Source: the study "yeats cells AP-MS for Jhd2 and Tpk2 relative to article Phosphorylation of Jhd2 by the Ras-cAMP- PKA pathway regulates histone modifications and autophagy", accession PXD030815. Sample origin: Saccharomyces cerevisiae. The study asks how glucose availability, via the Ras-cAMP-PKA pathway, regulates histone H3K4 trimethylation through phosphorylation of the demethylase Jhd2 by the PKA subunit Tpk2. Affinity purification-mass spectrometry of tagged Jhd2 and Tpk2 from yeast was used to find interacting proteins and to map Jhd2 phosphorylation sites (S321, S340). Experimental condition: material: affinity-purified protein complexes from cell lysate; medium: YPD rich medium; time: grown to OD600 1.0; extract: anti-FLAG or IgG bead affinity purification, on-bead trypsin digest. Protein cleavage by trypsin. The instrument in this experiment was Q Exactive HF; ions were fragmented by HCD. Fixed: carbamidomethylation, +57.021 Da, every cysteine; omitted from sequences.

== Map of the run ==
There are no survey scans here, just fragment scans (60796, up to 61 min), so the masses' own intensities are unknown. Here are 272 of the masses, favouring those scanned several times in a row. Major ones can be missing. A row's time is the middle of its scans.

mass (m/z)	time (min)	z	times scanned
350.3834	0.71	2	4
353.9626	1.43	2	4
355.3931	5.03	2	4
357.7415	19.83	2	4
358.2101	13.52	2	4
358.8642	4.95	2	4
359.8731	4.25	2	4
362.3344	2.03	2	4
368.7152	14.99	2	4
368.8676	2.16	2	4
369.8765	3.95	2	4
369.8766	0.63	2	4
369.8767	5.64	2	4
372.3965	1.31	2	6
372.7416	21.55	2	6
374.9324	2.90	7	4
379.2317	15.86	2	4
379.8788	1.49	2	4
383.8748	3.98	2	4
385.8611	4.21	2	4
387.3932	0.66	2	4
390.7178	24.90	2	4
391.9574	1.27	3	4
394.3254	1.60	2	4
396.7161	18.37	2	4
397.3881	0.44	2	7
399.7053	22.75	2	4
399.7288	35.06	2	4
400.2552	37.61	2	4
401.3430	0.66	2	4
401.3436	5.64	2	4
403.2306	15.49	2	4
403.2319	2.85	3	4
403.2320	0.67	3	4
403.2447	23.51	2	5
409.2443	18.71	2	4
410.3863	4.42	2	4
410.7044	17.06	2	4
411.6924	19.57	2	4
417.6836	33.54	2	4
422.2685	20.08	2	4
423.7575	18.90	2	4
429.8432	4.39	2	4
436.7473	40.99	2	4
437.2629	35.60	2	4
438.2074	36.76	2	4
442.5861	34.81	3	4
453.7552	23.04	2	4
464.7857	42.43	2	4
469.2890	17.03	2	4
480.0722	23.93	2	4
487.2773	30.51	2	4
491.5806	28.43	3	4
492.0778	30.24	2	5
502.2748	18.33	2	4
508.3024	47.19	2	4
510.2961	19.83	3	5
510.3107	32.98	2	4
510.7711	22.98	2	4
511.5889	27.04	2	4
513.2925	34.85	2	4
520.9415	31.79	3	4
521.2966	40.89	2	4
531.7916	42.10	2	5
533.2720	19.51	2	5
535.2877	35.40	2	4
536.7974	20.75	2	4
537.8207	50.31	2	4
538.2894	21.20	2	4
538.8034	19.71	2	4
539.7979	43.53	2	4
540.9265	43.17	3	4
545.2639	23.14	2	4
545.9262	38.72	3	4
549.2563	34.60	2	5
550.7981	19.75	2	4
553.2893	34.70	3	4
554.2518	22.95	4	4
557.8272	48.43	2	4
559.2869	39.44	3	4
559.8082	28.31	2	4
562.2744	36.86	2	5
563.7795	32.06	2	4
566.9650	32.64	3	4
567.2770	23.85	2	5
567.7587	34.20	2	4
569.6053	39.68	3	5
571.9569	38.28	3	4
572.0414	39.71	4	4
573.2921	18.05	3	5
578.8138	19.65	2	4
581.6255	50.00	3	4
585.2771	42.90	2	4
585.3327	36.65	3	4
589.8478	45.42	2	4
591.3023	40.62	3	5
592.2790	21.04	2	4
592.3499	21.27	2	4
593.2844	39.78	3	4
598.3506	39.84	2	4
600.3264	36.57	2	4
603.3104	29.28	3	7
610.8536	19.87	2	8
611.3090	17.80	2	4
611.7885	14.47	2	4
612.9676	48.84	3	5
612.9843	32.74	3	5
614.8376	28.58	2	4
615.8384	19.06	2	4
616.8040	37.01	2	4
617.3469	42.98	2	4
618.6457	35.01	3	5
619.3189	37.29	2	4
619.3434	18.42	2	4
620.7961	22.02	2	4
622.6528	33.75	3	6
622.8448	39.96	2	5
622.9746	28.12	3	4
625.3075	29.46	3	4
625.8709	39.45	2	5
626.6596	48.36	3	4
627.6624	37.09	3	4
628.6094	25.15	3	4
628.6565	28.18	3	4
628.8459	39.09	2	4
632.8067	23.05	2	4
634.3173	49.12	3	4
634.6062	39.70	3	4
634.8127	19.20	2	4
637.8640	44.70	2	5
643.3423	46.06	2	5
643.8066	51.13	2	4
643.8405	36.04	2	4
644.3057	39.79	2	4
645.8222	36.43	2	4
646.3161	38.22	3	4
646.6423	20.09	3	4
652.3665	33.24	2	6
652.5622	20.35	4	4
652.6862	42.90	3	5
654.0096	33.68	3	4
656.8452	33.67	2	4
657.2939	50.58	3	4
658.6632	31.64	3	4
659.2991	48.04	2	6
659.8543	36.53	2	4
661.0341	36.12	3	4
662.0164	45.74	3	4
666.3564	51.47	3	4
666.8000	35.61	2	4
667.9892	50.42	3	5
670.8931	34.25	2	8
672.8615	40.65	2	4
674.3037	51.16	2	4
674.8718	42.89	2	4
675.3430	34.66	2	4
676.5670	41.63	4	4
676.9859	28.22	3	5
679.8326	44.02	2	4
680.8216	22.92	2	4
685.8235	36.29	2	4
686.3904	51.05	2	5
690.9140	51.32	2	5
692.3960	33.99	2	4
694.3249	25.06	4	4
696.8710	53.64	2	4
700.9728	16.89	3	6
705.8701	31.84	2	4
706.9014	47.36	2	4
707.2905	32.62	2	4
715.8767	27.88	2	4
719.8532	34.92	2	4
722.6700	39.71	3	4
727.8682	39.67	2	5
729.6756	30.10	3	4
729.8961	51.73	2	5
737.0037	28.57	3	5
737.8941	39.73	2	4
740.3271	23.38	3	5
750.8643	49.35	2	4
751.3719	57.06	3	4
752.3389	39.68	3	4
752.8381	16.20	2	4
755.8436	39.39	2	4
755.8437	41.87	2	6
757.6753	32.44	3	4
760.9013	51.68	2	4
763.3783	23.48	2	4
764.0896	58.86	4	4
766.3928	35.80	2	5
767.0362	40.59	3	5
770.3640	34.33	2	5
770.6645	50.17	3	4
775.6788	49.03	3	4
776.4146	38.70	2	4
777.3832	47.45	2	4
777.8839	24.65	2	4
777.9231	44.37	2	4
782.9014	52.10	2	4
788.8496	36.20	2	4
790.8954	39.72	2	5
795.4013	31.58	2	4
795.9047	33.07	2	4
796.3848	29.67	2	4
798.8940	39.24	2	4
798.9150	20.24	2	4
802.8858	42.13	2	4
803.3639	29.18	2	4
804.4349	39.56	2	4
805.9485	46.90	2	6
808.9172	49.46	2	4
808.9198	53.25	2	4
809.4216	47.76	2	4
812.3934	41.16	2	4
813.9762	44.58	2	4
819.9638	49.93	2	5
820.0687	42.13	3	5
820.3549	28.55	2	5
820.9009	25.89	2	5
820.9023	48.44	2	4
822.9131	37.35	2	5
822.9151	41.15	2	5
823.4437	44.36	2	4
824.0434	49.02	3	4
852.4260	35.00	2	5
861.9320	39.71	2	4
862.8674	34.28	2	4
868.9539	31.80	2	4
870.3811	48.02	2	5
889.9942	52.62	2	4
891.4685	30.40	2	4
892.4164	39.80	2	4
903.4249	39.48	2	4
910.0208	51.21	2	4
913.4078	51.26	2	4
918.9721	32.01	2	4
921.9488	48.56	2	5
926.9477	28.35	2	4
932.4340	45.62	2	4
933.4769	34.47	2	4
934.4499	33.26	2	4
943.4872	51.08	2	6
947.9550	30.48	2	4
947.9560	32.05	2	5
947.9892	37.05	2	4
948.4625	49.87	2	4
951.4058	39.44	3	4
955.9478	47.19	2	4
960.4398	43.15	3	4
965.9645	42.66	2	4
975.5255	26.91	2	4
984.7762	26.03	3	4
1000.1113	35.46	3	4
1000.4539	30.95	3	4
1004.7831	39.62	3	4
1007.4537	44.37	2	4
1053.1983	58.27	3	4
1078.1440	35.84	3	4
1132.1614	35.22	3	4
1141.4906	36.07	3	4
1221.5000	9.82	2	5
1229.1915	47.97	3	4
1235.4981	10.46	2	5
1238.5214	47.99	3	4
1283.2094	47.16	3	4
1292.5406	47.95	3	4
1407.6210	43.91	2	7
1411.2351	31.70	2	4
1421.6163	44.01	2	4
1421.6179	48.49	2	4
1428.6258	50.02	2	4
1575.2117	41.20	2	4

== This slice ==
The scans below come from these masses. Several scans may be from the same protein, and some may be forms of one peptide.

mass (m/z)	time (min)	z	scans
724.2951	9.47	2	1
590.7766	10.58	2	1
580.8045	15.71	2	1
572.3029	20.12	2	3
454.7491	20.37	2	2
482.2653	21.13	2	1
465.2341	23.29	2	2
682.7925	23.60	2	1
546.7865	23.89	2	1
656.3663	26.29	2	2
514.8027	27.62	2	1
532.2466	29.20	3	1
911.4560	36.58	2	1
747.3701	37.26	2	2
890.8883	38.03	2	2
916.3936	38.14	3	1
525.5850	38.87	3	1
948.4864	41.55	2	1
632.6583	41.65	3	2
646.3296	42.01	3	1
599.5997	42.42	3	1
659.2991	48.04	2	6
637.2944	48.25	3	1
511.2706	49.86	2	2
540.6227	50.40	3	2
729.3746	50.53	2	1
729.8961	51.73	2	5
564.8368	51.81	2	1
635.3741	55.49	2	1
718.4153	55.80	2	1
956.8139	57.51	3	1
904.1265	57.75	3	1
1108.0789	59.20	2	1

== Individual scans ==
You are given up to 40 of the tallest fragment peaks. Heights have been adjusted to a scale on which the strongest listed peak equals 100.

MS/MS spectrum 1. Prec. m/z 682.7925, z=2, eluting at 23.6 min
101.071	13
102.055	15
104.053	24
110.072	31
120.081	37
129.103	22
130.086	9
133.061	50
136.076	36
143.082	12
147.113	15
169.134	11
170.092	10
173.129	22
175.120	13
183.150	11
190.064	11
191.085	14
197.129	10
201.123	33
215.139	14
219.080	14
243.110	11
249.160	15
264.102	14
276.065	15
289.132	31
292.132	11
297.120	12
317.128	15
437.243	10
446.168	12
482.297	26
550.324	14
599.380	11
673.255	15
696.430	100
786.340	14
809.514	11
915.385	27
Identified fragments: y(1) +N 133.061 | y(2) +M 264.102 | b(6) 673.255 | b(7) +L 786.340 | b(8) +E 915.385 | Imm-E 102.055 | Imm-M 104.053 | Imm-H 110.072 | Imm-F 120.081
Plausible peptides:
1. FSHDADLEVSMN (probable)

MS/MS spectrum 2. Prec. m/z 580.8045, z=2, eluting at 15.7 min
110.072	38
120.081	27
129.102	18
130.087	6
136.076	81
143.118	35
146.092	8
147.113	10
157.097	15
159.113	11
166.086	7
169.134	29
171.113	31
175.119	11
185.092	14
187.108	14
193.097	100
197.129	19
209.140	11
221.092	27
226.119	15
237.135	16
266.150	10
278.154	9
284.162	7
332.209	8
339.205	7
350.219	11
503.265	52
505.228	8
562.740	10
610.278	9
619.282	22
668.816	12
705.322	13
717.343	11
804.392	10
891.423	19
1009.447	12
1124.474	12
Identified fragments: y(1) +K 147.113 | y(2) +M 278.154 | y(4) +PQ 503.265 | y(6) +SD 705.322 | y(7) +V 804.392 | y(8) +S 891.423 | b(2) +GI 171.113 | y(1)-H2O 129.102 | y(1)-NH3 130.087 | b(4)-H2O 339.205 | a(2) 143.118
Plausible peptides:
1. GIVSVSDPQMK (secure)

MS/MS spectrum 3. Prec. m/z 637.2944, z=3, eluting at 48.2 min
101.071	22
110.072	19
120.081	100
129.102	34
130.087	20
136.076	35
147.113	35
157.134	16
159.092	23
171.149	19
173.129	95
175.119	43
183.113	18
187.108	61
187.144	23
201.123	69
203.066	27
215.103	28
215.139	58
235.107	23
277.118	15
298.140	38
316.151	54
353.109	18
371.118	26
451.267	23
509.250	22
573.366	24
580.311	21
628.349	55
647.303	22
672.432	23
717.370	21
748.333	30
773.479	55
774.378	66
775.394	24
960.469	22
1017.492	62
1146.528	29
Identified fragments: y(1) +R 175.119 | y(3) +YI 451.267 | y(4) +E 580.311 | y(5) +H 717.370 | y(7) +WG 960.469 | y(8) +G 1017.492 | y(8)(2+) 509.250 | y(9) +E 1146.528 | y(10)(2+) +F 647.303 | y(12)(2+) +SD 748.333 | b(2) +LS 201.123 | b(3) +D 316.151 | b(2)-H2O 183.113 | b(3)-H2O 298.140 | a(2) 173.129 | internal-VS 187.108 | internal-SD 203.066 | internal-DV 215.103 | internal-FE 277.118 | Imm-H 110.072 | Imm-F 120.081 | Imm-Y 136.076 | Imm-W 159.092
Plausible peptides:
1. LSDVSDFEGWGHEYIR (secure)

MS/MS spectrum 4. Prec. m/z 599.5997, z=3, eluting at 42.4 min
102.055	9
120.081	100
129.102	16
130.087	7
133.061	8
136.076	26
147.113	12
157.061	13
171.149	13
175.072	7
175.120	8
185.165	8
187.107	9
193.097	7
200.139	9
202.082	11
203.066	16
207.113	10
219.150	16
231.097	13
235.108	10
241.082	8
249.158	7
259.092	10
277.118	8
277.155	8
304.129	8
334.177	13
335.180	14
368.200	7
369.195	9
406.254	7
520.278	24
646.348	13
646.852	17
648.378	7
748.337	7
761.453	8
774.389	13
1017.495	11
Relative to scan 3, this peptide measures about 113.08 Da lighter. The peaks in common include scan 3's y(1), y(8) and y(12)(2+). Moved by the same mass: that scan's b(3) to 203.066 (b(2) here).
Identified fragments: y(1) +R 175.120 | y(6) 774.389 | y(8) +GW 1017.495 | y(12)(2+) 748.337 | b(2) +SD 203.066 | a(2) 175.072 | Imm-E 102.055 | Imm-F 120.081 | Imm-Y 136.076
Plausible peptides:
1. SDVSDFEGWGHEYIR (favoured)

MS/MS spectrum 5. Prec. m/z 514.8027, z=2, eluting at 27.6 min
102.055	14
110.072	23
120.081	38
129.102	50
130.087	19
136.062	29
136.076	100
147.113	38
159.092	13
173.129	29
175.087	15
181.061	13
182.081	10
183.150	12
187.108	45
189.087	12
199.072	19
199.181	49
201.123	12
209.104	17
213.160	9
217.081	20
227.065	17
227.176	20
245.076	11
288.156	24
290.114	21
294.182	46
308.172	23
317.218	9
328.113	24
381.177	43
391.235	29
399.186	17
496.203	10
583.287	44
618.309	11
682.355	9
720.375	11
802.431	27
Identified fragments: y(1) +K 147.113 | y(3) +IG 317.218 | y(6) +GED 618.309 | y(8) +AL 802.431 | b(2) +LI 227.176 | y(1)-H2O 129.102 | y(1)-NH3 130.087 | y(2)-NH3 187.108 | a(2) 199.181 | Imm-E 102.055
Plausible peptides:
1. LIALGEDIGK (uncertain)

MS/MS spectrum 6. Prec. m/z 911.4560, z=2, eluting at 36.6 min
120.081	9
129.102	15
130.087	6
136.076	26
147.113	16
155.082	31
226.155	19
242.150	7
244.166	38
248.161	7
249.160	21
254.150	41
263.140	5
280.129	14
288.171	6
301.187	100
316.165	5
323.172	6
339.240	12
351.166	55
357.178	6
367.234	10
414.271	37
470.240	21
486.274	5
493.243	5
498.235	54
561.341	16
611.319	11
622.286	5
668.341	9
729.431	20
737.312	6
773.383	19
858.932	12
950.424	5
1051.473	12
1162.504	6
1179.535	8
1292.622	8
Identified fragments: y(1) +K 147.113 | y(2) +T 248.161 | y(4) +NM 493.243 | y(5) +E 622.286 | y(6) +D 737.312 | y(8) +NV 950.424 | y(9) +T 1051.473 | y(10) +Q 1179.535 | y(11) +I 1292.622 | y(14)(2+) +PGV 773.383 | y(1)-H2O 129.102 | y(1)-NH3 130.087 | y(10)-NH3 1162.504 | a(2) 249.160 | internal-PGV 254.150 | internal-IPGV 367.234 | Imm-Y 136.076
Plausible peptides:
1. YIPGVIQTNVDENMTK (secure)

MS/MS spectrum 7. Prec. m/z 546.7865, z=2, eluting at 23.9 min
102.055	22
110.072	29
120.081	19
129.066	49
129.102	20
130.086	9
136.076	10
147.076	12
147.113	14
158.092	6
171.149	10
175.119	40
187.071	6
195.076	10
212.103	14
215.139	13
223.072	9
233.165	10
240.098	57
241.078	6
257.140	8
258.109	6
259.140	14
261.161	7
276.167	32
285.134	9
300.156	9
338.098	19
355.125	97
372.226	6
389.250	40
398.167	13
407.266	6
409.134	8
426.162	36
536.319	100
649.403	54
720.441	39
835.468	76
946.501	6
Identified fragments: y(1) +R 175.119 | y(2) +T 276.167 | y(3) +I 389.250 | y(4) +F 536.319 | y(5) +L 649.403 | y(6) +A 720.441 | y(7) +D 835.468 | b(2) +EQ 258.109 | y(1)-NH3 158.092 | y(2)-NH3 259.140 | y(3)-NH3 372.226 | y(8)-NH3 946.501 | b(2)-H2O 240.098 | b(3)-H2O 355.125 | b(4)-H2O 426.162 | a(1) 102.055 | internal-DA 187.071 | internal-IT 215.139 | internal-LF-CO 233.165 | internal-LF 261.161 | internal-DAL 300.156 | Imm-F 120.081
Plausible peptides:
1. EQDALFITR (secure)

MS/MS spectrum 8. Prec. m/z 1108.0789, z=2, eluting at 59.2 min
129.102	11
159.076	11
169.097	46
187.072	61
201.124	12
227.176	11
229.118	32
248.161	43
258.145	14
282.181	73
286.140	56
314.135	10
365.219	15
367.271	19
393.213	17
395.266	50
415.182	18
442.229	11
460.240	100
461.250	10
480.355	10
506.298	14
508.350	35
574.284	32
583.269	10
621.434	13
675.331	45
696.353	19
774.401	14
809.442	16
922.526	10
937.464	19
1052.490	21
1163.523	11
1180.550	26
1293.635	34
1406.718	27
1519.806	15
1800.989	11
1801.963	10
Identified fragments: y(2) +TK 248.161 | y(4) +PD 460.240 | y(5) +N 574.284 | y(6) +T 675.331 | y(7) +V 774.401 | y(8) +Y 937.464 | y(9) +D 1052.490 | y(10) +Q 1180.550 | y(11) +L 1293.635 | y(12) +L 1406.718 | y(13) +L 1519.806 | y(16) +PAL 1800.989 | b(2) +GE 187.072 | b(3) +V 286.140 | b(4) +E 415.182 | b(6) +PA 583.269 | b(7) +L 696.353 | b(8) +L 809.442 | b(9) +L 922.526 | y(1)-H2O 129.102 | y(4)-H2O 442.229 | y(10)-NH3 1163.523 | a(2) 159.076 | a(3) 258.145 | internal-PA 169.097 | internal-VT 201.124 | internal-LL 227.176 | internal-EV 229.118 | internal-PAL 282.181 | internal-PDT 314.135 | internal-PALL 395.266 | internal-PALLL 508.350 | internal-PALLLL 621.434
Plausible peptides:
1. GEVEPALLLLQDYVTNPDTK (secure)

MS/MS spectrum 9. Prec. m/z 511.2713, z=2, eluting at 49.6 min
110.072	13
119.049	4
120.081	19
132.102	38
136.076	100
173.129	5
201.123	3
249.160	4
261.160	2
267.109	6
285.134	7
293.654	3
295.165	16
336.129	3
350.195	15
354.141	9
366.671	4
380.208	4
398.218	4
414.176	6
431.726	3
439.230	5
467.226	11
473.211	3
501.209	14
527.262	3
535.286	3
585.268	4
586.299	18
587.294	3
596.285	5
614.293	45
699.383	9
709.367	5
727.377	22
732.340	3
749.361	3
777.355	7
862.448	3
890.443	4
Identified fragments: y(1) +L 132.102 | y(2) +Y 295.165 | b(2) +LS 201.123 | b(4) +EH 467.226 | b(5) +F 614.293 | b(6) +L 727.377 | b(7) +Y 890.443 | b(5)-H2O 596.285 | b(6)-H2O 709.367 | a(2) 173.129 | a(4) 439.230 | a(5) 586.299 | a(6) 699.383 | a(7) 862.448 | internal-FL 261.160 | internal-EH 267.109 | internal-HF 285.134 | internal-SEH-H2O 336.129 | internal-SEH 354.141 | internal-HFL 398.218 | internal-EHF 414.176 | internal-SEHF 501.209 | internal-EHFL 527.262 | Imm-H 110.072 | Imm-F 120.081 | Imm-Y 136.076
Plausible peptides:
1. LSEHFLYL (probable)

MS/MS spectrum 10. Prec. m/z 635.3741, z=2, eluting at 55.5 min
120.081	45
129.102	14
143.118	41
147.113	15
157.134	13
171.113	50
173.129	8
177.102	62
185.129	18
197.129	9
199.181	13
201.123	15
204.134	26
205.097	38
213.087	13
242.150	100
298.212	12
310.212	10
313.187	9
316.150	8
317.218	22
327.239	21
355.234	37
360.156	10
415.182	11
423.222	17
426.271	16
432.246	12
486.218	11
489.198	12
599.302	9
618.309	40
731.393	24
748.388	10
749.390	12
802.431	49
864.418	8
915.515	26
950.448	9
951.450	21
Identified fragments: y(1) +K 147.113 | y(2) +G 204.134 | y(3) +I 317.218 | y(4) +D 432.246 | y(6) +GE 618.309 | y(7) +L 731.393 | y(8) +A 802.431 | y(9) +I 915.515 | b(2) +GI 171.113 | b(3) +A 242.150 | b(4) +L 355.234 | y(1)-H2O 129.102 | a(2) 143.118 | a(4) 327.239 | internal-IA-CO 157.134 | internal-IA 185.129 | internal-IAL 298.212 | internal-LGED 415.182
Plausible peptides:
1. GIALIALGEDIGK (secure)

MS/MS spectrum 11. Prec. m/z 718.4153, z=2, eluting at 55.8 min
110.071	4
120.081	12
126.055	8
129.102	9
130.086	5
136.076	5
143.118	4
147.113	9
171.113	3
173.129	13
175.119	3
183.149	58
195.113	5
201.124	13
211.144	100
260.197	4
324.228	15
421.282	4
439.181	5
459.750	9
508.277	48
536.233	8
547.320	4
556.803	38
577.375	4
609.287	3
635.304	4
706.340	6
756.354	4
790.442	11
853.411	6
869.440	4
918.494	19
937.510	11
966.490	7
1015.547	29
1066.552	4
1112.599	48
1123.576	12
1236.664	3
Identified fragments: y(1) +K 147.113 | y(2) +L 260.197 | y(5) +VAF 577.375 | y(8) +PED 918.494 | y(8)(2+) 459.750 | y(9) +P 1015.547 | y(9)(2+) 508.277 | y(10) +P 1112.599 | y(10)(2+) 556.803 | b(2) +PL 211.144 | b(3) +L 324.228 | b(4) +P 421.282 | y(1)-H2O 129.102 | y(1)-NH3 130.086 | a(2) 183.149 | internal-VA-CO 143.118 | internal-VA 171.113 | internal-PP 195.113 | internal-PPED 439.181 | internal-PPPED 536.233 | internal-PPEDVA 609.287 | internal-PPPEDV 635.304 | Imm-F 120.081
Plausible peptides:
1. PLLPPPEDVAFLK (secure)

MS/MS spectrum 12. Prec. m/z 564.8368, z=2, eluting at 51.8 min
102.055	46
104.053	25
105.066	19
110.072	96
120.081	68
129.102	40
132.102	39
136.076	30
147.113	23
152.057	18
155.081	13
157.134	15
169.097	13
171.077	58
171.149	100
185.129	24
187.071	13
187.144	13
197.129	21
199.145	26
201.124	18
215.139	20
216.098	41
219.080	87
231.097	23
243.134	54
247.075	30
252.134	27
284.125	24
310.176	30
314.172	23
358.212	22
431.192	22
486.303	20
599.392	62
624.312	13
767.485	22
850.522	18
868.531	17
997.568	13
Identified fragments: y(1) +L 132.102 | b(4) 486.303 | b(5) +L 599.392 | b(7) +PA 767.485 | b(8) +T 868.531 | b(9) +E 997.568 | y(2)-H2O 243.134 | b(8)-H2O 850.522 | internal-PFL 358.212 | Imm-E 102.055 | Imm-F 120.081
Plausible peptides:
1. KPFLLPATEL (secure)

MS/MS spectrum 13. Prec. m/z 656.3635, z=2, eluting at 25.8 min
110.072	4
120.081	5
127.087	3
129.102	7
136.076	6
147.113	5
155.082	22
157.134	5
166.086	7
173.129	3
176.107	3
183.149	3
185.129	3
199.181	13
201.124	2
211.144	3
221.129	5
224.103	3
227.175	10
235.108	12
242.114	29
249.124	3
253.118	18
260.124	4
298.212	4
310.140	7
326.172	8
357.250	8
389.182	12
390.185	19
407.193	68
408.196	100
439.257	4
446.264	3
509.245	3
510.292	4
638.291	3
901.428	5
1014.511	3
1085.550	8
Identified fragments: y(1) +K 147.113 | y(3) +PI 357.250 | y(8) 901.428 | y(9) +L 1014.511 | y(10) +A 1085.550 | b(2) +IL 227.175 | b(3) +A 298.212 | y(1)-H2O 129.102 | a(2) 199.181
Plausible peptides:
1. ILALNDEGEPIK (probable)

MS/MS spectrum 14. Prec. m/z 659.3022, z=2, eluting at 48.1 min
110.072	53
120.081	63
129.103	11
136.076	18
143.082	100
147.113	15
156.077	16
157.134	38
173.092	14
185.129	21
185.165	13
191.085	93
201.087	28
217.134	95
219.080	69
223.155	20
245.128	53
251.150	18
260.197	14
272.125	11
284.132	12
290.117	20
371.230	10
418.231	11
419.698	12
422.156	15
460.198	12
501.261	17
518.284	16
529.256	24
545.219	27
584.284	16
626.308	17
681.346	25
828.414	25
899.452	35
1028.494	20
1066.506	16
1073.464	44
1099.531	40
Identified fragments: y(1) +K 147.113 | y(2) +L 260.197 | y(4) +EE 518.284 | y(5) +Y 681.346 | y(6) +F 828.414 | y(7) +A 899.452 | y(8) +E 1028.494 | y(9) +A 1099.531 | b(2) +SM 219.080 | b(3) +A 290.117 | y(1)-H2O 129.103 | y(3)-H2O 371.230 | a(2) 191.085 | internal-AE-CO 173.092 | internal-AE 201.087 | internal-AEA 272.125 | internal-YEE 422.156 | Imm-F 120.081 | Imm-Y 136.076
Plausible peptides:
1. SMAEAFYEELK (secure)

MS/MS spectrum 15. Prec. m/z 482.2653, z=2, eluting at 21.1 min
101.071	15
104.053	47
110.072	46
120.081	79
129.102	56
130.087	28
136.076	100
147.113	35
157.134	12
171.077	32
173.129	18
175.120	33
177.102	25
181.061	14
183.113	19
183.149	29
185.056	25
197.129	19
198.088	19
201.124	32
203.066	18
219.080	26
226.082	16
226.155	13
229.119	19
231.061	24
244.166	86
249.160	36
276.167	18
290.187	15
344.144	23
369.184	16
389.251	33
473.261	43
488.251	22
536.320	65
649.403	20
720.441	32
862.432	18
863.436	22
Compared with scan 7, this peptide measures about 129.04 Da lighter. Recurring here: scan 7's y(1), y(2), y(3), y(4), y(5) and y(6).
Identified fragments: y(1) +R 175.120 | y(2) +T 276.167 | y(3) +I 389.251 | y(4) +F 536.320 | y(5) +L 649.403 | y(6) +A 720.441 | b(2)-H2O 226.082 | a(1) 101.071 | prec-H2O(2+) 473.261 | Imm-F 120.081
Plausible peptides:
1. QDALFITR (secure)

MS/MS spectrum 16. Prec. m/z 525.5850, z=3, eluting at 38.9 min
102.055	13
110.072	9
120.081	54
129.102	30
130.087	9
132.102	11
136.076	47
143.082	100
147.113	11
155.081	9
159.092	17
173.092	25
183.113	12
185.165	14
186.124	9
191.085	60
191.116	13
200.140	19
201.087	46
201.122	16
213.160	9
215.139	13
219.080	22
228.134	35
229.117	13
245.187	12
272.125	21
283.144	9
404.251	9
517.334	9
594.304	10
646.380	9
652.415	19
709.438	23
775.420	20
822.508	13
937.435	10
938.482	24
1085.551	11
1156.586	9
Relative to scan 14, this peptide measures about 257.14 Da heavier. Recurring here: that scan's b(2) and y(1). Shifted by that mass: that scan's y(2) to 517.334 (y(4) here), y(4) to 775.420 (y(6) here), y(5) to 938.482 (y(7) here), y(6) to 1085.551 (y(8) here), y(7) to 1156.586 (y(9) here).
Identified fragments: y(1) +K 147.113 | y(3) +KE 404.251 | y(4) +L 517.334 | y(5) +E 646.380 | y(6) +E 775.420 | y(7) +Y 938.482 | y(8) +F 1085.551 | y(9) +A 1156.586 | b(2) +SM 219.080 | y(1)-H2O 129.102 | y(1)-NH3 130.087 | a(2) 191.085 | internal-AEA 272.125 | Imm-E 102.055 | Imm-F 120.081 | Imm-Y 136.076
Plausible peptides:
1. SMAEAFYEELKEK (secure)

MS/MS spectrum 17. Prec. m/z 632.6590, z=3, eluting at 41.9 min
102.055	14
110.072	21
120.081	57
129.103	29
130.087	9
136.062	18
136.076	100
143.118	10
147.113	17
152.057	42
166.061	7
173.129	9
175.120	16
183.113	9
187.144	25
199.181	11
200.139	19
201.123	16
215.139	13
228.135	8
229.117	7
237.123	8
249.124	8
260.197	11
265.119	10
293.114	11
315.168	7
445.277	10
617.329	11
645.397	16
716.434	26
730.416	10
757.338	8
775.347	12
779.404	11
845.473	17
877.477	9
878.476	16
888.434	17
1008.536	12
Identified fragments: y(1) +K 147.113 | y(2) +L 260.197 | y(4) +NA 445.277 | y(6) +SL 645.397 | y(7) +A 716.434 | y(8) +E 845.473 | y(9) +Y 1008.536 | b(7) 775.347 | b(8) +L 888.434 | y(1)-H2O 129.103 | y(1)-NH3 130.087 | b(7)-H2O 757.338 | internal-SLN 315.168 | Imm-E 102.055 | Imm-Y 136.076
Plausible peptides:
1. LKEDDSSLYEASLNALK (secure)

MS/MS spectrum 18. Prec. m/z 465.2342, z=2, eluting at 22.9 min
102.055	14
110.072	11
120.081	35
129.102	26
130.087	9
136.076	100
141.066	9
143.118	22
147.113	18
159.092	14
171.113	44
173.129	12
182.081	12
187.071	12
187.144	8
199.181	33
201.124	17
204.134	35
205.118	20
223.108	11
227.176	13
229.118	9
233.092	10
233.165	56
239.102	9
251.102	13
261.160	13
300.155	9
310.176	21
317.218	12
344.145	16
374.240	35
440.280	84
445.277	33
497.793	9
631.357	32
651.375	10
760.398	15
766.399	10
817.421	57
Identified fragments: y(1) +K 147.113 | y(2) +Y 310.176 | y(5) +IDI 651.375 | y(6) +D 766.399 | y(1)-H2O 129.102 | y(1)-NH3 130.087 | a(2) 251.102 | Imm-Y 136.076
Plausible peptides:
1. YDIDIYK (secure)

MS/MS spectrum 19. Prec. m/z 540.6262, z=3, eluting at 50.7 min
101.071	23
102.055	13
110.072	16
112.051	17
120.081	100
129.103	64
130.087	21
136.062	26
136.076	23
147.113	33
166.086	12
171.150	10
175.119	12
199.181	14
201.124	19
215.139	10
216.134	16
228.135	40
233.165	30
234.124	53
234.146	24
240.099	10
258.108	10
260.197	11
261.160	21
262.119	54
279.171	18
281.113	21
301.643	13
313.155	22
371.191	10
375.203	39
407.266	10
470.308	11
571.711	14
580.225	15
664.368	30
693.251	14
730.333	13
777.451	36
Identified fragments: y(1) +K 147.113 | y(2) +L 260.197 | y(3) +F 407.266 | y(5) +EQ 664.368 | y(6) +L 777.451 | b(2) +SK 216.134 | b(5)(2+) +EEQ 301.643 | b(6) +Q 730.333 | y(1)-H2O 129.103 | y(1)-NH3 130.087 | internal-LEQ 371.191 | Imm-Q 101.071 | Imm-E 102.055 | Imm-F 120.081
Plausible peptides:
1. SKEEQQLLEQFLK (secure)

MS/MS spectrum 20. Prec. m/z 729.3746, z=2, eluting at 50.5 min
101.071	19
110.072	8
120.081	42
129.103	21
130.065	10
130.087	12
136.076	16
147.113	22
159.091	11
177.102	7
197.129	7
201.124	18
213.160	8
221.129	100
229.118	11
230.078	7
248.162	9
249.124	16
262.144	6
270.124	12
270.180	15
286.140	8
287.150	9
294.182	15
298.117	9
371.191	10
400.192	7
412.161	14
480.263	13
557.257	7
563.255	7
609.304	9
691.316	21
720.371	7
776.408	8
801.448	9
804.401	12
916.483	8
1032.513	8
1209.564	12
Identified fragments: y(1) +K 147.113 | y(2) +D 262.144 | y(7) 801.448 | y(8) +D 916.483 | y(1)-H2O 129.103 | y(1)-NH3 130.087 | b(2)-NH3 298.117 | b(3)-NH3 412.161 | a(1) 101.071 | a(2) 287.150 | prec-H2O(2+) 720.371 | internal-LDG 286.140 | Imm-W 159.091
Plausible peptides:
1. QWNLDGLQQLDK (probable)

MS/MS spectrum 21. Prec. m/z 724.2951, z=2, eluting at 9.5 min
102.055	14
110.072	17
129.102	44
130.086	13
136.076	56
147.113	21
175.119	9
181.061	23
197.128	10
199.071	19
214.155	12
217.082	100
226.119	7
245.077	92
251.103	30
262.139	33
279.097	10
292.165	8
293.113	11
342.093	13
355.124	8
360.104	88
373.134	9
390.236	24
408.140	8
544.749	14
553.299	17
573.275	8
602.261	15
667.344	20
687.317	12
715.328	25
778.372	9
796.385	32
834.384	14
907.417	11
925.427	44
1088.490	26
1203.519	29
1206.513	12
Identified fragments: y(1) +K 147.113 | y(2) +D 262.139 | y(3) +K 390.236 | y(4) +Y 553.299 | y(5) +N 667.344 | y(6) +E 796.385 | y(7) +E 925.427 | y(8) +Y 1088.490 | y(8)(2+) 544.749 | y(9) +D 1203.519 | y(9)(2+) 602.261 | b(2) +DE 245.077 | b(3) +D 360.104 | y(1)-H2O 129.102 | y(1)-NH3 130.086 | y(6)-H2O 778.372 | y(7)-H2O 907.417 | b(3)-H2O 342.093 | a(2) 217.082 | internal-DY-CO 251.103 | internal-DY 279.097 | internal-YK 292.165 | internal-YE 293.113 | internal-EEN-H2O 355.124 | internal-EEN 373.134 | internal-EDY 408.140 | Imm-E 102.055 | Imm-Y 136.076
Plausible peptides:
1. DEDYEENYKDK (secure)

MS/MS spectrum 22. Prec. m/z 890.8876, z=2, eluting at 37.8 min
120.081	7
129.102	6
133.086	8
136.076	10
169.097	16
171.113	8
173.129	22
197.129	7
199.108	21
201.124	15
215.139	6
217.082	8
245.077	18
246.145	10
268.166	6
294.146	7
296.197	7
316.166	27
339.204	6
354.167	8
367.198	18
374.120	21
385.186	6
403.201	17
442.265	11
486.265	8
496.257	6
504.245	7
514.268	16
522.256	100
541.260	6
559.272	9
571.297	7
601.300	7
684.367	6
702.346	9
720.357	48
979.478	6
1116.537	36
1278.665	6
Identified fragments: y(10) 1116.537 | b(2) +DE 245.077 | b(3) +E 374.120 | a(2) 217.082 | Imm-Y 136.076
Plausible peptides:
1. DEEYQPAGDELVEMR (uncertain)

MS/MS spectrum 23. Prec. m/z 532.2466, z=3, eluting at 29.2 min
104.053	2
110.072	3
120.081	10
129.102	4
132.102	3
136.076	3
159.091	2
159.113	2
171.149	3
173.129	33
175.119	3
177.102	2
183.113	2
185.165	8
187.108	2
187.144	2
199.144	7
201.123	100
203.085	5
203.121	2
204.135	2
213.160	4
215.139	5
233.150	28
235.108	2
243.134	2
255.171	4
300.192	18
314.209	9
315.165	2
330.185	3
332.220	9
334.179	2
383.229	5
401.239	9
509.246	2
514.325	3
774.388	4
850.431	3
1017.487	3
Compared with scan 3, this peptide measures about 315.14 Da lighter. The peaks in common include scan 3's y(1), y(8) and y(8)(2+).
Identified fragments: y(1) +R 175.119 | y(6) 774.388 | y(8) +GW 1017.487 | y(8)(2+) 509.246 | b(2) +VS 187.108 | a(2) 159.113 | Imm-H 110.072 | Imm-F 120.081 | Imm-Y 136.076 | Imm-W 159.091
Plausible peptides:
1. VSDFEGWGHEYIR (uncertain)

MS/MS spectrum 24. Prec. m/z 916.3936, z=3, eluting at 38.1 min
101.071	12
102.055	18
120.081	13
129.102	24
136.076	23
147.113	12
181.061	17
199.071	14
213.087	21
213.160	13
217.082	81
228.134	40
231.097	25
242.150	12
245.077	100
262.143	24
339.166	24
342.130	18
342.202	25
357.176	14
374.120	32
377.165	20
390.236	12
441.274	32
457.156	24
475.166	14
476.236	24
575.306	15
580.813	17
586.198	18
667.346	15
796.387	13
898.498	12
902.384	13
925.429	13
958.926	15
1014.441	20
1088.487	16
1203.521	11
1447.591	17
Against scan 21, the neutral mass is about 1299.58 Da heavier. The peaks in common include scan 21's y(1), y(2), y(3), y(5), y(6), y(7), y(8) and y(9).
Identified fragments: y(1) +K 147.113 | y(2) +D 262.143 | y(3) +K 390.236 | y(5) +NY 667.346 | y(6) +E 796.387 | y(7) +E 925.429 | y(8) +Y 1088.487 | y(9) +D 1203.521 | y(11) +DE 1447.591 | y(14)(2+) +NLE 902.384 | y(15)(2+) +L 958.926 | b(2) +DE 245.077 | b(3) +E 374.120 | b(4) +T 475.166 | y(1)-H2O 129.102 | y(16)-NH3(2+) 1014.441 | b(4)-H2O 457.156 | b(5)-H2O 586.198 | a(2) 217.082 | internal-ET-H2O 213.087 | internal-VQ 228.134 | internal-ET 231.097 | internal-QL 242.150 | internal-EVQ-H2O 339.166 | internal-EVQ 357.176 | Imm-Q 101.071 | Imm-E 102.055 | Imm-Y 136.076
Plausible peptides:
1. DEETEVQLNLEDEDYEENYKDK (secure)

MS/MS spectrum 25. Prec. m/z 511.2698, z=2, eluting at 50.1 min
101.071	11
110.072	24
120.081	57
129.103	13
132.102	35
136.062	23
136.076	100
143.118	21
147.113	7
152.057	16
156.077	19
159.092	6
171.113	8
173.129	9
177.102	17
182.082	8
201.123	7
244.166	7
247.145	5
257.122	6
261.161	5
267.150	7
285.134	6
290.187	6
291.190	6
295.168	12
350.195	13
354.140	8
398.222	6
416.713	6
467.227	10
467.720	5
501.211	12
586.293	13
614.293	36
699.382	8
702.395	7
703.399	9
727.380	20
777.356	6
The same precursor as scan 9 and at about the same time. The peaks in common include that scan's b(2), b(4), b(5), b(6), y(1) and y(2).
Identified fragments: y(1) +L 132.102 | y(2) +Y 295.168 | b(2) +LS 201.123 | b(4) +EH 467.227 | b(5) +F 614.293 | b(6) +L 727.380 | a(2) 173.129 | a(6) 699.382 | internal-FL 261.161 | internal-HF 285.134 | internal-SEH 354.140 | internal-HFL 398.222 | internal-SEHF 501.211 | Imm-H 110.072 | Imm-F 120.081 | Imm-Y 136.076
Plausible peptides:
1. LSEHFLYL (secure)

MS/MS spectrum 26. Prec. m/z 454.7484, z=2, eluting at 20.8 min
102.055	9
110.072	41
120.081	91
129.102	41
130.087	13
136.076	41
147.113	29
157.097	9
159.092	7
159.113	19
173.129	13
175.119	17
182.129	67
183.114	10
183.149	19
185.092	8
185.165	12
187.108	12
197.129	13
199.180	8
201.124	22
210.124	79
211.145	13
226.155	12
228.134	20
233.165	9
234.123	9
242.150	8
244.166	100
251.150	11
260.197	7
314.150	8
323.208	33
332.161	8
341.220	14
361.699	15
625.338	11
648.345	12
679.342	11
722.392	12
Identified fragments: y(1) +K 147.113 | y(2) +L 260.197 | y(5) +SFM 625.338 | y(6) +P 722.392 | y(6)(2+) 361.699 | b(2) +VS 187.108 | y(1)-H2O 129.102 | y(1)-NH3 130.087 | a(2) 159.113 | internal-PSF-H2O 314.150 | internal-PSF 332.161 | Imm-F 120.081
Plausible peptides:
1. VSPSFMLK (favoured)

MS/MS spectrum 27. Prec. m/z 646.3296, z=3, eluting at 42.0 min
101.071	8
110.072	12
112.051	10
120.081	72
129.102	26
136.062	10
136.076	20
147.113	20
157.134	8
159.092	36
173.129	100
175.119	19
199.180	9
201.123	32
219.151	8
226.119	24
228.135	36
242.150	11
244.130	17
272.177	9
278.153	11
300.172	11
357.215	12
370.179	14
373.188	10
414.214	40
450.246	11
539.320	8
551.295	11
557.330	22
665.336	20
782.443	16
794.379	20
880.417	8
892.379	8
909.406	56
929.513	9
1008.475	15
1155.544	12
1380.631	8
Identified fragments: y(1) +R 175.119 | y(3) +FQ 450.246 | y(4) +T 551.295 | y(5) +N 665.336 | y(6) +E 794.379 | y(7) +D 909.406 | y(8) +V 1008.475 | y(9) +F 1155.544 | b(2) +SI 201.123 | b(5) +DKL 557.330 | b(7) +PQ 782.443 | b(8) +F 929.513 | y(7)-NH3 892.379 | b(5)-H2O 539.320 | a(2) 173.129 | internal-PQ 226.119 | internal-DK 244.130 | internal-IDK 357.215 | internal-PQF 373.188 | Imm-Q 101.071 | Imm-F 120.081
Plausible peptides:
1. SIDKLPQFVDENTFQR (secure)

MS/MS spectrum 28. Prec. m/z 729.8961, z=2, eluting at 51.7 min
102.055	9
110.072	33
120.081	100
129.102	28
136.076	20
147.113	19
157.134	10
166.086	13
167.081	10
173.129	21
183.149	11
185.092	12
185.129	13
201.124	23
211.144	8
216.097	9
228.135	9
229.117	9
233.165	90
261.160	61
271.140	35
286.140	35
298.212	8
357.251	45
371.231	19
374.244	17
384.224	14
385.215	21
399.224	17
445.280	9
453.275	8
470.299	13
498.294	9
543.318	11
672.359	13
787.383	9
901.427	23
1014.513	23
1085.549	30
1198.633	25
Compared with scan 13, this peptide measures about 147.07 Da heavier. The peaks in common include scan 13's y(1), y(3), y(8), y(9) and y(10). Shifted by that mass: that scan's b(2) to 374.244 (b(3) here), b(3) to 445.280 (b(4) here).
Identified fragments: y(1) +K 147.113 | y(3) +PI 357.251 | y(5) +GE 543.318 | y(6) +E 672.359 | y(7) +D 787.383 | y(8) +N 901.427 | y(9) +L 1014.513 | y(10) +A 1085.549 | y(11) +L 1198.633 | b(2) +FI 261.160 | b(3) +L 374.244 | b(4) +A 445.280 | y(1)-H2O 129.102 | a(2) 233.165 | internal-LA-CO 157.134 | internal-PI-CO 183.149 | internal-LA 185.129 | internal-PI 211.144 | internal-LN 228.135 | internal-ILA 298.212 | Imm-E 102.055 | Imm-F 120.081
Plausible peptides:
1. FILALNDEGEPIK (secure)

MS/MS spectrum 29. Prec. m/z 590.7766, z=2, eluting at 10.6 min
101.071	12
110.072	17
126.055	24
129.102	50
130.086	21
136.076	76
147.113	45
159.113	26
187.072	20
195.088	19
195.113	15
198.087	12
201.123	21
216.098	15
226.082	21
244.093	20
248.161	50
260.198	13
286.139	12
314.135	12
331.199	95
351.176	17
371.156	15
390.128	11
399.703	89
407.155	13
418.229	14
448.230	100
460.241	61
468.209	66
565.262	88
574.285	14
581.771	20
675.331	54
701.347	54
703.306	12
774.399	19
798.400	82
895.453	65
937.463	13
Compared with scan 8, the neutral mass is about 1034.60 Da lighter. Recurring here: scan 8's y(2), y(4), y(5), y(6), y(7) and y(8).
Identified fragments: y(1) +K 147.113 | y(2) +T 248.161 | y(4) +PD 460.241 | y(5) +N 574.285 | y(6) +T 675.331 | y(7) +V 774.399 | y(8) +Y 937.463 | b(2) +QD 244.093 | b(3) +Y 407.155 | y(1)-H2O 129.102 | y(1)-NH3 130.086 | b(2)-H2O 226.082 | b(3)-NH3 390.128 | b(6)-H2O 703.306 | a(1) 101.071 | a(2) 216.098 | prec-H2O(2+) 581.771 | internal-PDT 314.135 | Imm-Y 136.076
Plausible peptides:
1. QDYVTNPDTK (secure)

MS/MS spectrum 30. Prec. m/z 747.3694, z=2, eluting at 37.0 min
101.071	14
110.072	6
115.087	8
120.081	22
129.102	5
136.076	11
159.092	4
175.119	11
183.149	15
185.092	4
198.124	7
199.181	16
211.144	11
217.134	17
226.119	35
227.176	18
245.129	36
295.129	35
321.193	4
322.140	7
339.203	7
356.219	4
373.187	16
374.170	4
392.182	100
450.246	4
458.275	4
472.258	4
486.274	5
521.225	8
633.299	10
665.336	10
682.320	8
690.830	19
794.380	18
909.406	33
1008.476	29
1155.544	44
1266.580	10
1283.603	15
Against scan 27, this peptide measures about 443.24 Da lighter. Shared peaks include scan 27's y(1), y(3), y(5), y(6), y(7), y(8) and y(9). Moved by the same mass: that scan's b(7) to 339.203 (b(3) here), b(8) to 486.274 (b(4) here).
Identified fragments: y(1) +R 175.119 | y(3) +FQ 450.246 | y(5) +NT 665.336 | y(6) +E 794.380 | y(7) +D 909.406 | y(8) +V 1008.476 | y(9) +F 1155.544 | y(10) +Q 1283.603 | y(11)(2+) +P 690.830 | b(2) +LP 211.144 | b(3) +Q 339.203 | b(4) +F 486.274 | y(10)-NH3 1266.580 | y(10)-H2O(2+) 633.299 | y(11)-NH3(2+) 682.320 | b(3)-H2O 321.193 | a(2) 183.149 | a(4) 458.275 | internal-PQ-CO 198.124 | internal-PQ 226.119 | internal-PQF 373.187 | internal-PQFV 472.258 | Imm-Q 101.071 | Imm-F 120.081
Plausible peptides:
1. LPQFVDENTFQR (secure)

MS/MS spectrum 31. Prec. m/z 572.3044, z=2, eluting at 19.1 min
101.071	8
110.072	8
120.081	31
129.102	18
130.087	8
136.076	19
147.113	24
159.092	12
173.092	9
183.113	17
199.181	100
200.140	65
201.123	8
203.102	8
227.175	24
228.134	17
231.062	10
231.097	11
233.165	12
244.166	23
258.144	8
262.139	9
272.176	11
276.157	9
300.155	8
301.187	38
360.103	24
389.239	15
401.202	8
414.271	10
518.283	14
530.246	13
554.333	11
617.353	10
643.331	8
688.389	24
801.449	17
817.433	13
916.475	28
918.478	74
Against scan 20, the neutral mass is about 314.14 Da lighter. Recurring here: scan 20's y(1), y(2), y(7) and y(8).
Identified fragments: y(1) +K 147.113 | y(2) +D 262.139 | y(7) 801.449 | y(8) +D 916.475 | b(2) +NL 228.134 | y(1)-H2O 129.102 | y(1)-NH3 130.087 | a(2) 200.140 | Imm-Q 101.071
Plausible peptides:
1. NLDGLQQLDK (favoured)

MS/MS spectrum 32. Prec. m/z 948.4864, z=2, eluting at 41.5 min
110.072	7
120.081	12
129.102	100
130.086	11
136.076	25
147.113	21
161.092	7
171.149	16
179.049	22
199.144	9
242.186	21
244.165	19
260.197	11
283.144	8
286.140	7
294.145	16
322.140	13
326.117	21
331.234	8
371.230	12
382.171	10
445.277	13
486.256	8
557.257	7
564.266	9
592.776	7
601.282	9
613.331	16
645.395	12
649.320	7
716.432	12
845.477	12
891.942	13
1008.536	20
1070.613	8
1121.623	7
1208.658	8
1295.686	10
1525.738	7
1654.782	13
The same neutral mass as scan 17, at another charge and at about the same time. Shared peaks include that scan's y(1), y(2), y(4), y(6), y(7), y(8) and y(9).
Identified fragments: y(1) +K 147.113 | y(2) +L 260.197 | y(3) +A 331.234 | y(4) +N 445.277 | y(6) +SL 645.395 | y(7) +A 716.432 | y(8) +E 845.477 | y(9) +Y 1008.536 | y(10) +L 1121.623 | y(11) +S 1208.658 | y(12) +S 1295.686 | y(14) +DD 1525.738 | y(15) +E 1654.782 | y(16)(2+) +K 891.942 | b(2) +LK 242.186 | b(3) +E 371.230 | b(4) +D 486.256 | b(5) +D 601.282 | y(1)-H2O 129.102 | y(1)-NH3 130.086 | Imm-Y 136.076
Plausible peptides:
1. LKEDDSSLYEASLNALK (secure)

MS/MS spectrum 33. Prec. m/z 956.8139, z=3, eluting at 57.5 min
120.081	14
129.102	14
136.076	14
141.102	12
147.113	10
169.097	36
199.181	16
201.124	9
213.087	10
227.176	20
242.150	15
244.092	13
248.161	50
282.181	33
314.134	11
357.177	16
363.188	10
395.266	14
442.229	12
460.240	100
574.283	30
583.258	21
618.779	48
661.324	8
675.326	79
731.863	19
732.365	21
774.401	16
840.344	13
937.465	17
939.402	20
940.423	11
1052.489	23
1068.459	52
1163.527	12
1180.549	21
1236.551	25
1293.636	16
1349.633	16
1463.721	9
Against scan 8, the neutral mass is about 653.28 Da heavier. The peaks in common include scan 8's y(4), y(5), y(6), y(7), y(8), y(9), y(10) and y(11). Shifted by that mass: that scan's b(2) to 840.344 (b(9) here), b(4) to 1068.459 (b(11) here), b(6) to 1236.551 (b(13) here), b(7) to 1349.633 (b(14) here).
Identified fragments: y(1) +K 147.113 | y(2) +T 248.161 | y(3) +D 363.188 | y(4) +P 460.240 | y(5) +N 574.283 | y(6) +T 675.326 | y(7) +V 774.401 | y(8) +Y 937.465 | y(9) +D 1052.489 | y(10) +Q 1180.549 | y(11) +L 1293.636 | b(9) 840.344 | b(11) +VE 1068.459 | b(12)(2+) +P 583.258 | b(13) +A 1236.551 | b(13)(2+) 618.779 | b(14) +L 1349.633 | b(15)(2+) +L 731.863 | y(1)-H2O 129.102 | y(4)-H2O 442.229 | y(10)-NH3 1163.527 | internal-PA-CO 141.102 | internal-PA 169.097 | internal-LL-CO 199.181 | internal-VT 201.124 | internal-PD 213.087 | internal-LL 227.176 | internal-LQ 242.150 | internal-QD 244.092 | internal-PAL 282.181 | internal-PDT 314.134 | internal-LQD 357.177 | internal-PALL 395.266 | Imm-Y 136.076 | b(15)(2+) M+1 732.365
Plausible peptides:
1. SASGVHDGEVEPALLLLQDYVTNPDTK (secure)

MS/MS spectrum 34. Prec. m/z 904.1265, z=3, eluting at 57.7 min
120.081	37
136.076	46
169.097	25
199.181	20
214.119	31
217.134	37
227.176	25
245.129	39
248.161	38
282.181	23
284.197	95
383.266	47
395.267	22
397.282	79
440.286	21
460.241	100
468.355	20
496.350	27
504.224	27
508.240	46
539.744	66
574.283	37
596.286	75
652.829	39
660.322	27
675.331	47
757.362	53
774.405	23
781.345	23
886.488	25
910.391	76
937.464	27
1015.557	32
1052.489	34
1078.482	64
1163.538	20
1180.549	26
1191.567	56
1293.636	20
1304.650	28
Compared with scan 33, the neutral mass is about 158.06 Da lighter. Shared peaks include that scan's y(4), y(5), y(6), y(7), y(8), y(9), y(10) and y(11). Moved by the same mass, divided by the ion's charge: scan 33's b(11) to 910.391 (b(9) here), b(12)(2+) to 504.224 (b(10)(2+) here), b(13) to 1078.482 (b(11) here), b(13)(2+) to 539.744 (b(11)(2+) here), b(14) to 1191.567 (b(12) here).
Identified fragments: y(2) +TK 248.161 | y(4) +PD 460.241 | y(5) +N 574.283 | y(6) +T 675.331 | y(7) +V 774.405 | y(8) +Y 937.464 | y(9) +D 1052.489 | y(10) +Q 1180.549 | y(11) +L 1293.636 | b(8) 781.345 | b(9) +E 910.391 | b(10)(2+) +P 504.224 | b(11) +A 1078.482 | b(11)(2+) 539.744 | b(12) +L 1191.567 | b(12)(2+) 596.286 | b(13) +L 1304.650 | b(13)(2+) 652.829 | internal-PA 169.097 | internal-LL-CO 199.181 | internal-LL 227.176 | internal-PAL 282.181 | internal-PALL 395.267 | Imm-Y 136.076
Plausible peptides:
1. SGVHDGEVEPALLLLQDYVTNPDTK (secure)

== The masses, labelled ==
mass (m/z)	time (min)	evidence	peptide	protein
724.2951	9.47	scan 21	DEDYEENYKDK	POB3
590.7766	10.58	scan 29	QDYVTNPDTK	RPN1
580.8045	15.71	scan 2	GIVSVSDPQMK	RPN1
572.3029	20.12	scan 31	NLDGLQQLDK (uncertain)	RPN1, if the peptide is right
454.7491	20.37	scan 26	VSPSFMLK (uncertain)	RPN1, if the peptide is right
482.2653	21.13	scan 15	QDALFITR	RPN1
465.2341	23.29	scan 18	YDIDIYK	POB3
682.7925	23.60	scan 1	FSHDADLEVSMN	RPN1
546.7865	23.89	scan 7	EQDALFITR	RPN1
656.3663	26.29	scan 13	ILALNDEGEPIK	RPN1
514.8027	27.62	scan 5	LIALGEDIGK (uncertain)	RPN1, if the peptide is right
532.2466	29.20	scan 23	VSDFEGWGHEYIR (uncertain)	RPN1, if the peptide is right
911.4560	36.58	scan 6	YIPGVIQTNVDENMTK	POB3
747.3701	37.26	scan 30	LPQFVDENTFQR	RPN1
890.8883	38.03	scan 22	DEEYQPAGDELVEMR (uncertain)	POB3, if the peptide is right
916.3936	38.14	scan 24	DEETEVQLNLEDEDYEENYKDK	POB3
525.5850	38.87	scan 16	SMAEAFYEELKEK	POB3
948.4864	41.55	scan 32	LKEDDSSLYEASLNALK	RPN1
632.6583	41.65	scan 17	LKEDDSSLYEASLNALK	RPN1
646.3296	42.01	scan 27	SIDKLPQFVDENTFQR	RPN1
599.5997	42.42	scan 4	SDVSDFEGWGHEYIR (uncertain)	RPN1, if the peptide is right
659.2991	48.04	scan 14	SMAEAFYEELK	POB3
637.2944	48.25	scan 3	LSDVSDFEGWGHEYIR	RPN1
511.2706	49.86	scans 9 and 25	LSEHFLYL	RPN1
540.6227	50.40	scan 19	SKEEQQLLEQFLK	POB3
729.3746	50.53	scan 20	QWNLDGLQQLDK	RPN1
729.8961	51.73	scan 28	FILALNDEGEPIK	RPN1
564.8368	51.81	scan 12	KPFLLPATEL	POB3
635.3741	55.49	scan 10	GIALIALGEDIGK	RPN1
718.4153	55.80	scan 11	PLLPPPEDVAFLK	RPN1
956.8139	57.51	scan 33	SASGVHDGEVEPALLLLQDYVTNPDTK	RPN1
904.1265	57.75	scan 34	SGVHDGEVEPALLLLQDYVTNPDTK	RPN1
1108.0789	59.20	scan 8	GEVEPALLLLQDYVTNPDTK	RPN1

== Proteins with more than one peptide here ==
- Scans 1, 2, 3, 7, 8, 9, 10, 11, 13, 15, 17, 20, 25, 27, 28, 29, 30, 32, 33 and 34: 18 peptides of 26S proteasome regulatory subunit RPN1 (RPN1, P38764). These scans cover residues 56-72, 140-155, 229-244, 254-266, 335-342, 427-438, 458-484, 742-754, 781-791, 799-810, 841-849 and 912-924 of its 993 residues. Scans 4, 5, 23, 26 and 31 may belong here too.
- Scans 6, 12, 14, 16, 18, 19, 21 and 24: 8 peptides of FACT complex subunit POB3 (POB3, Q04636). These scans cover residues 43-52, 175-190, 219-231, 257-263, 323-344 and 454-466 of its 552 residues. Scan 22 may belong here too.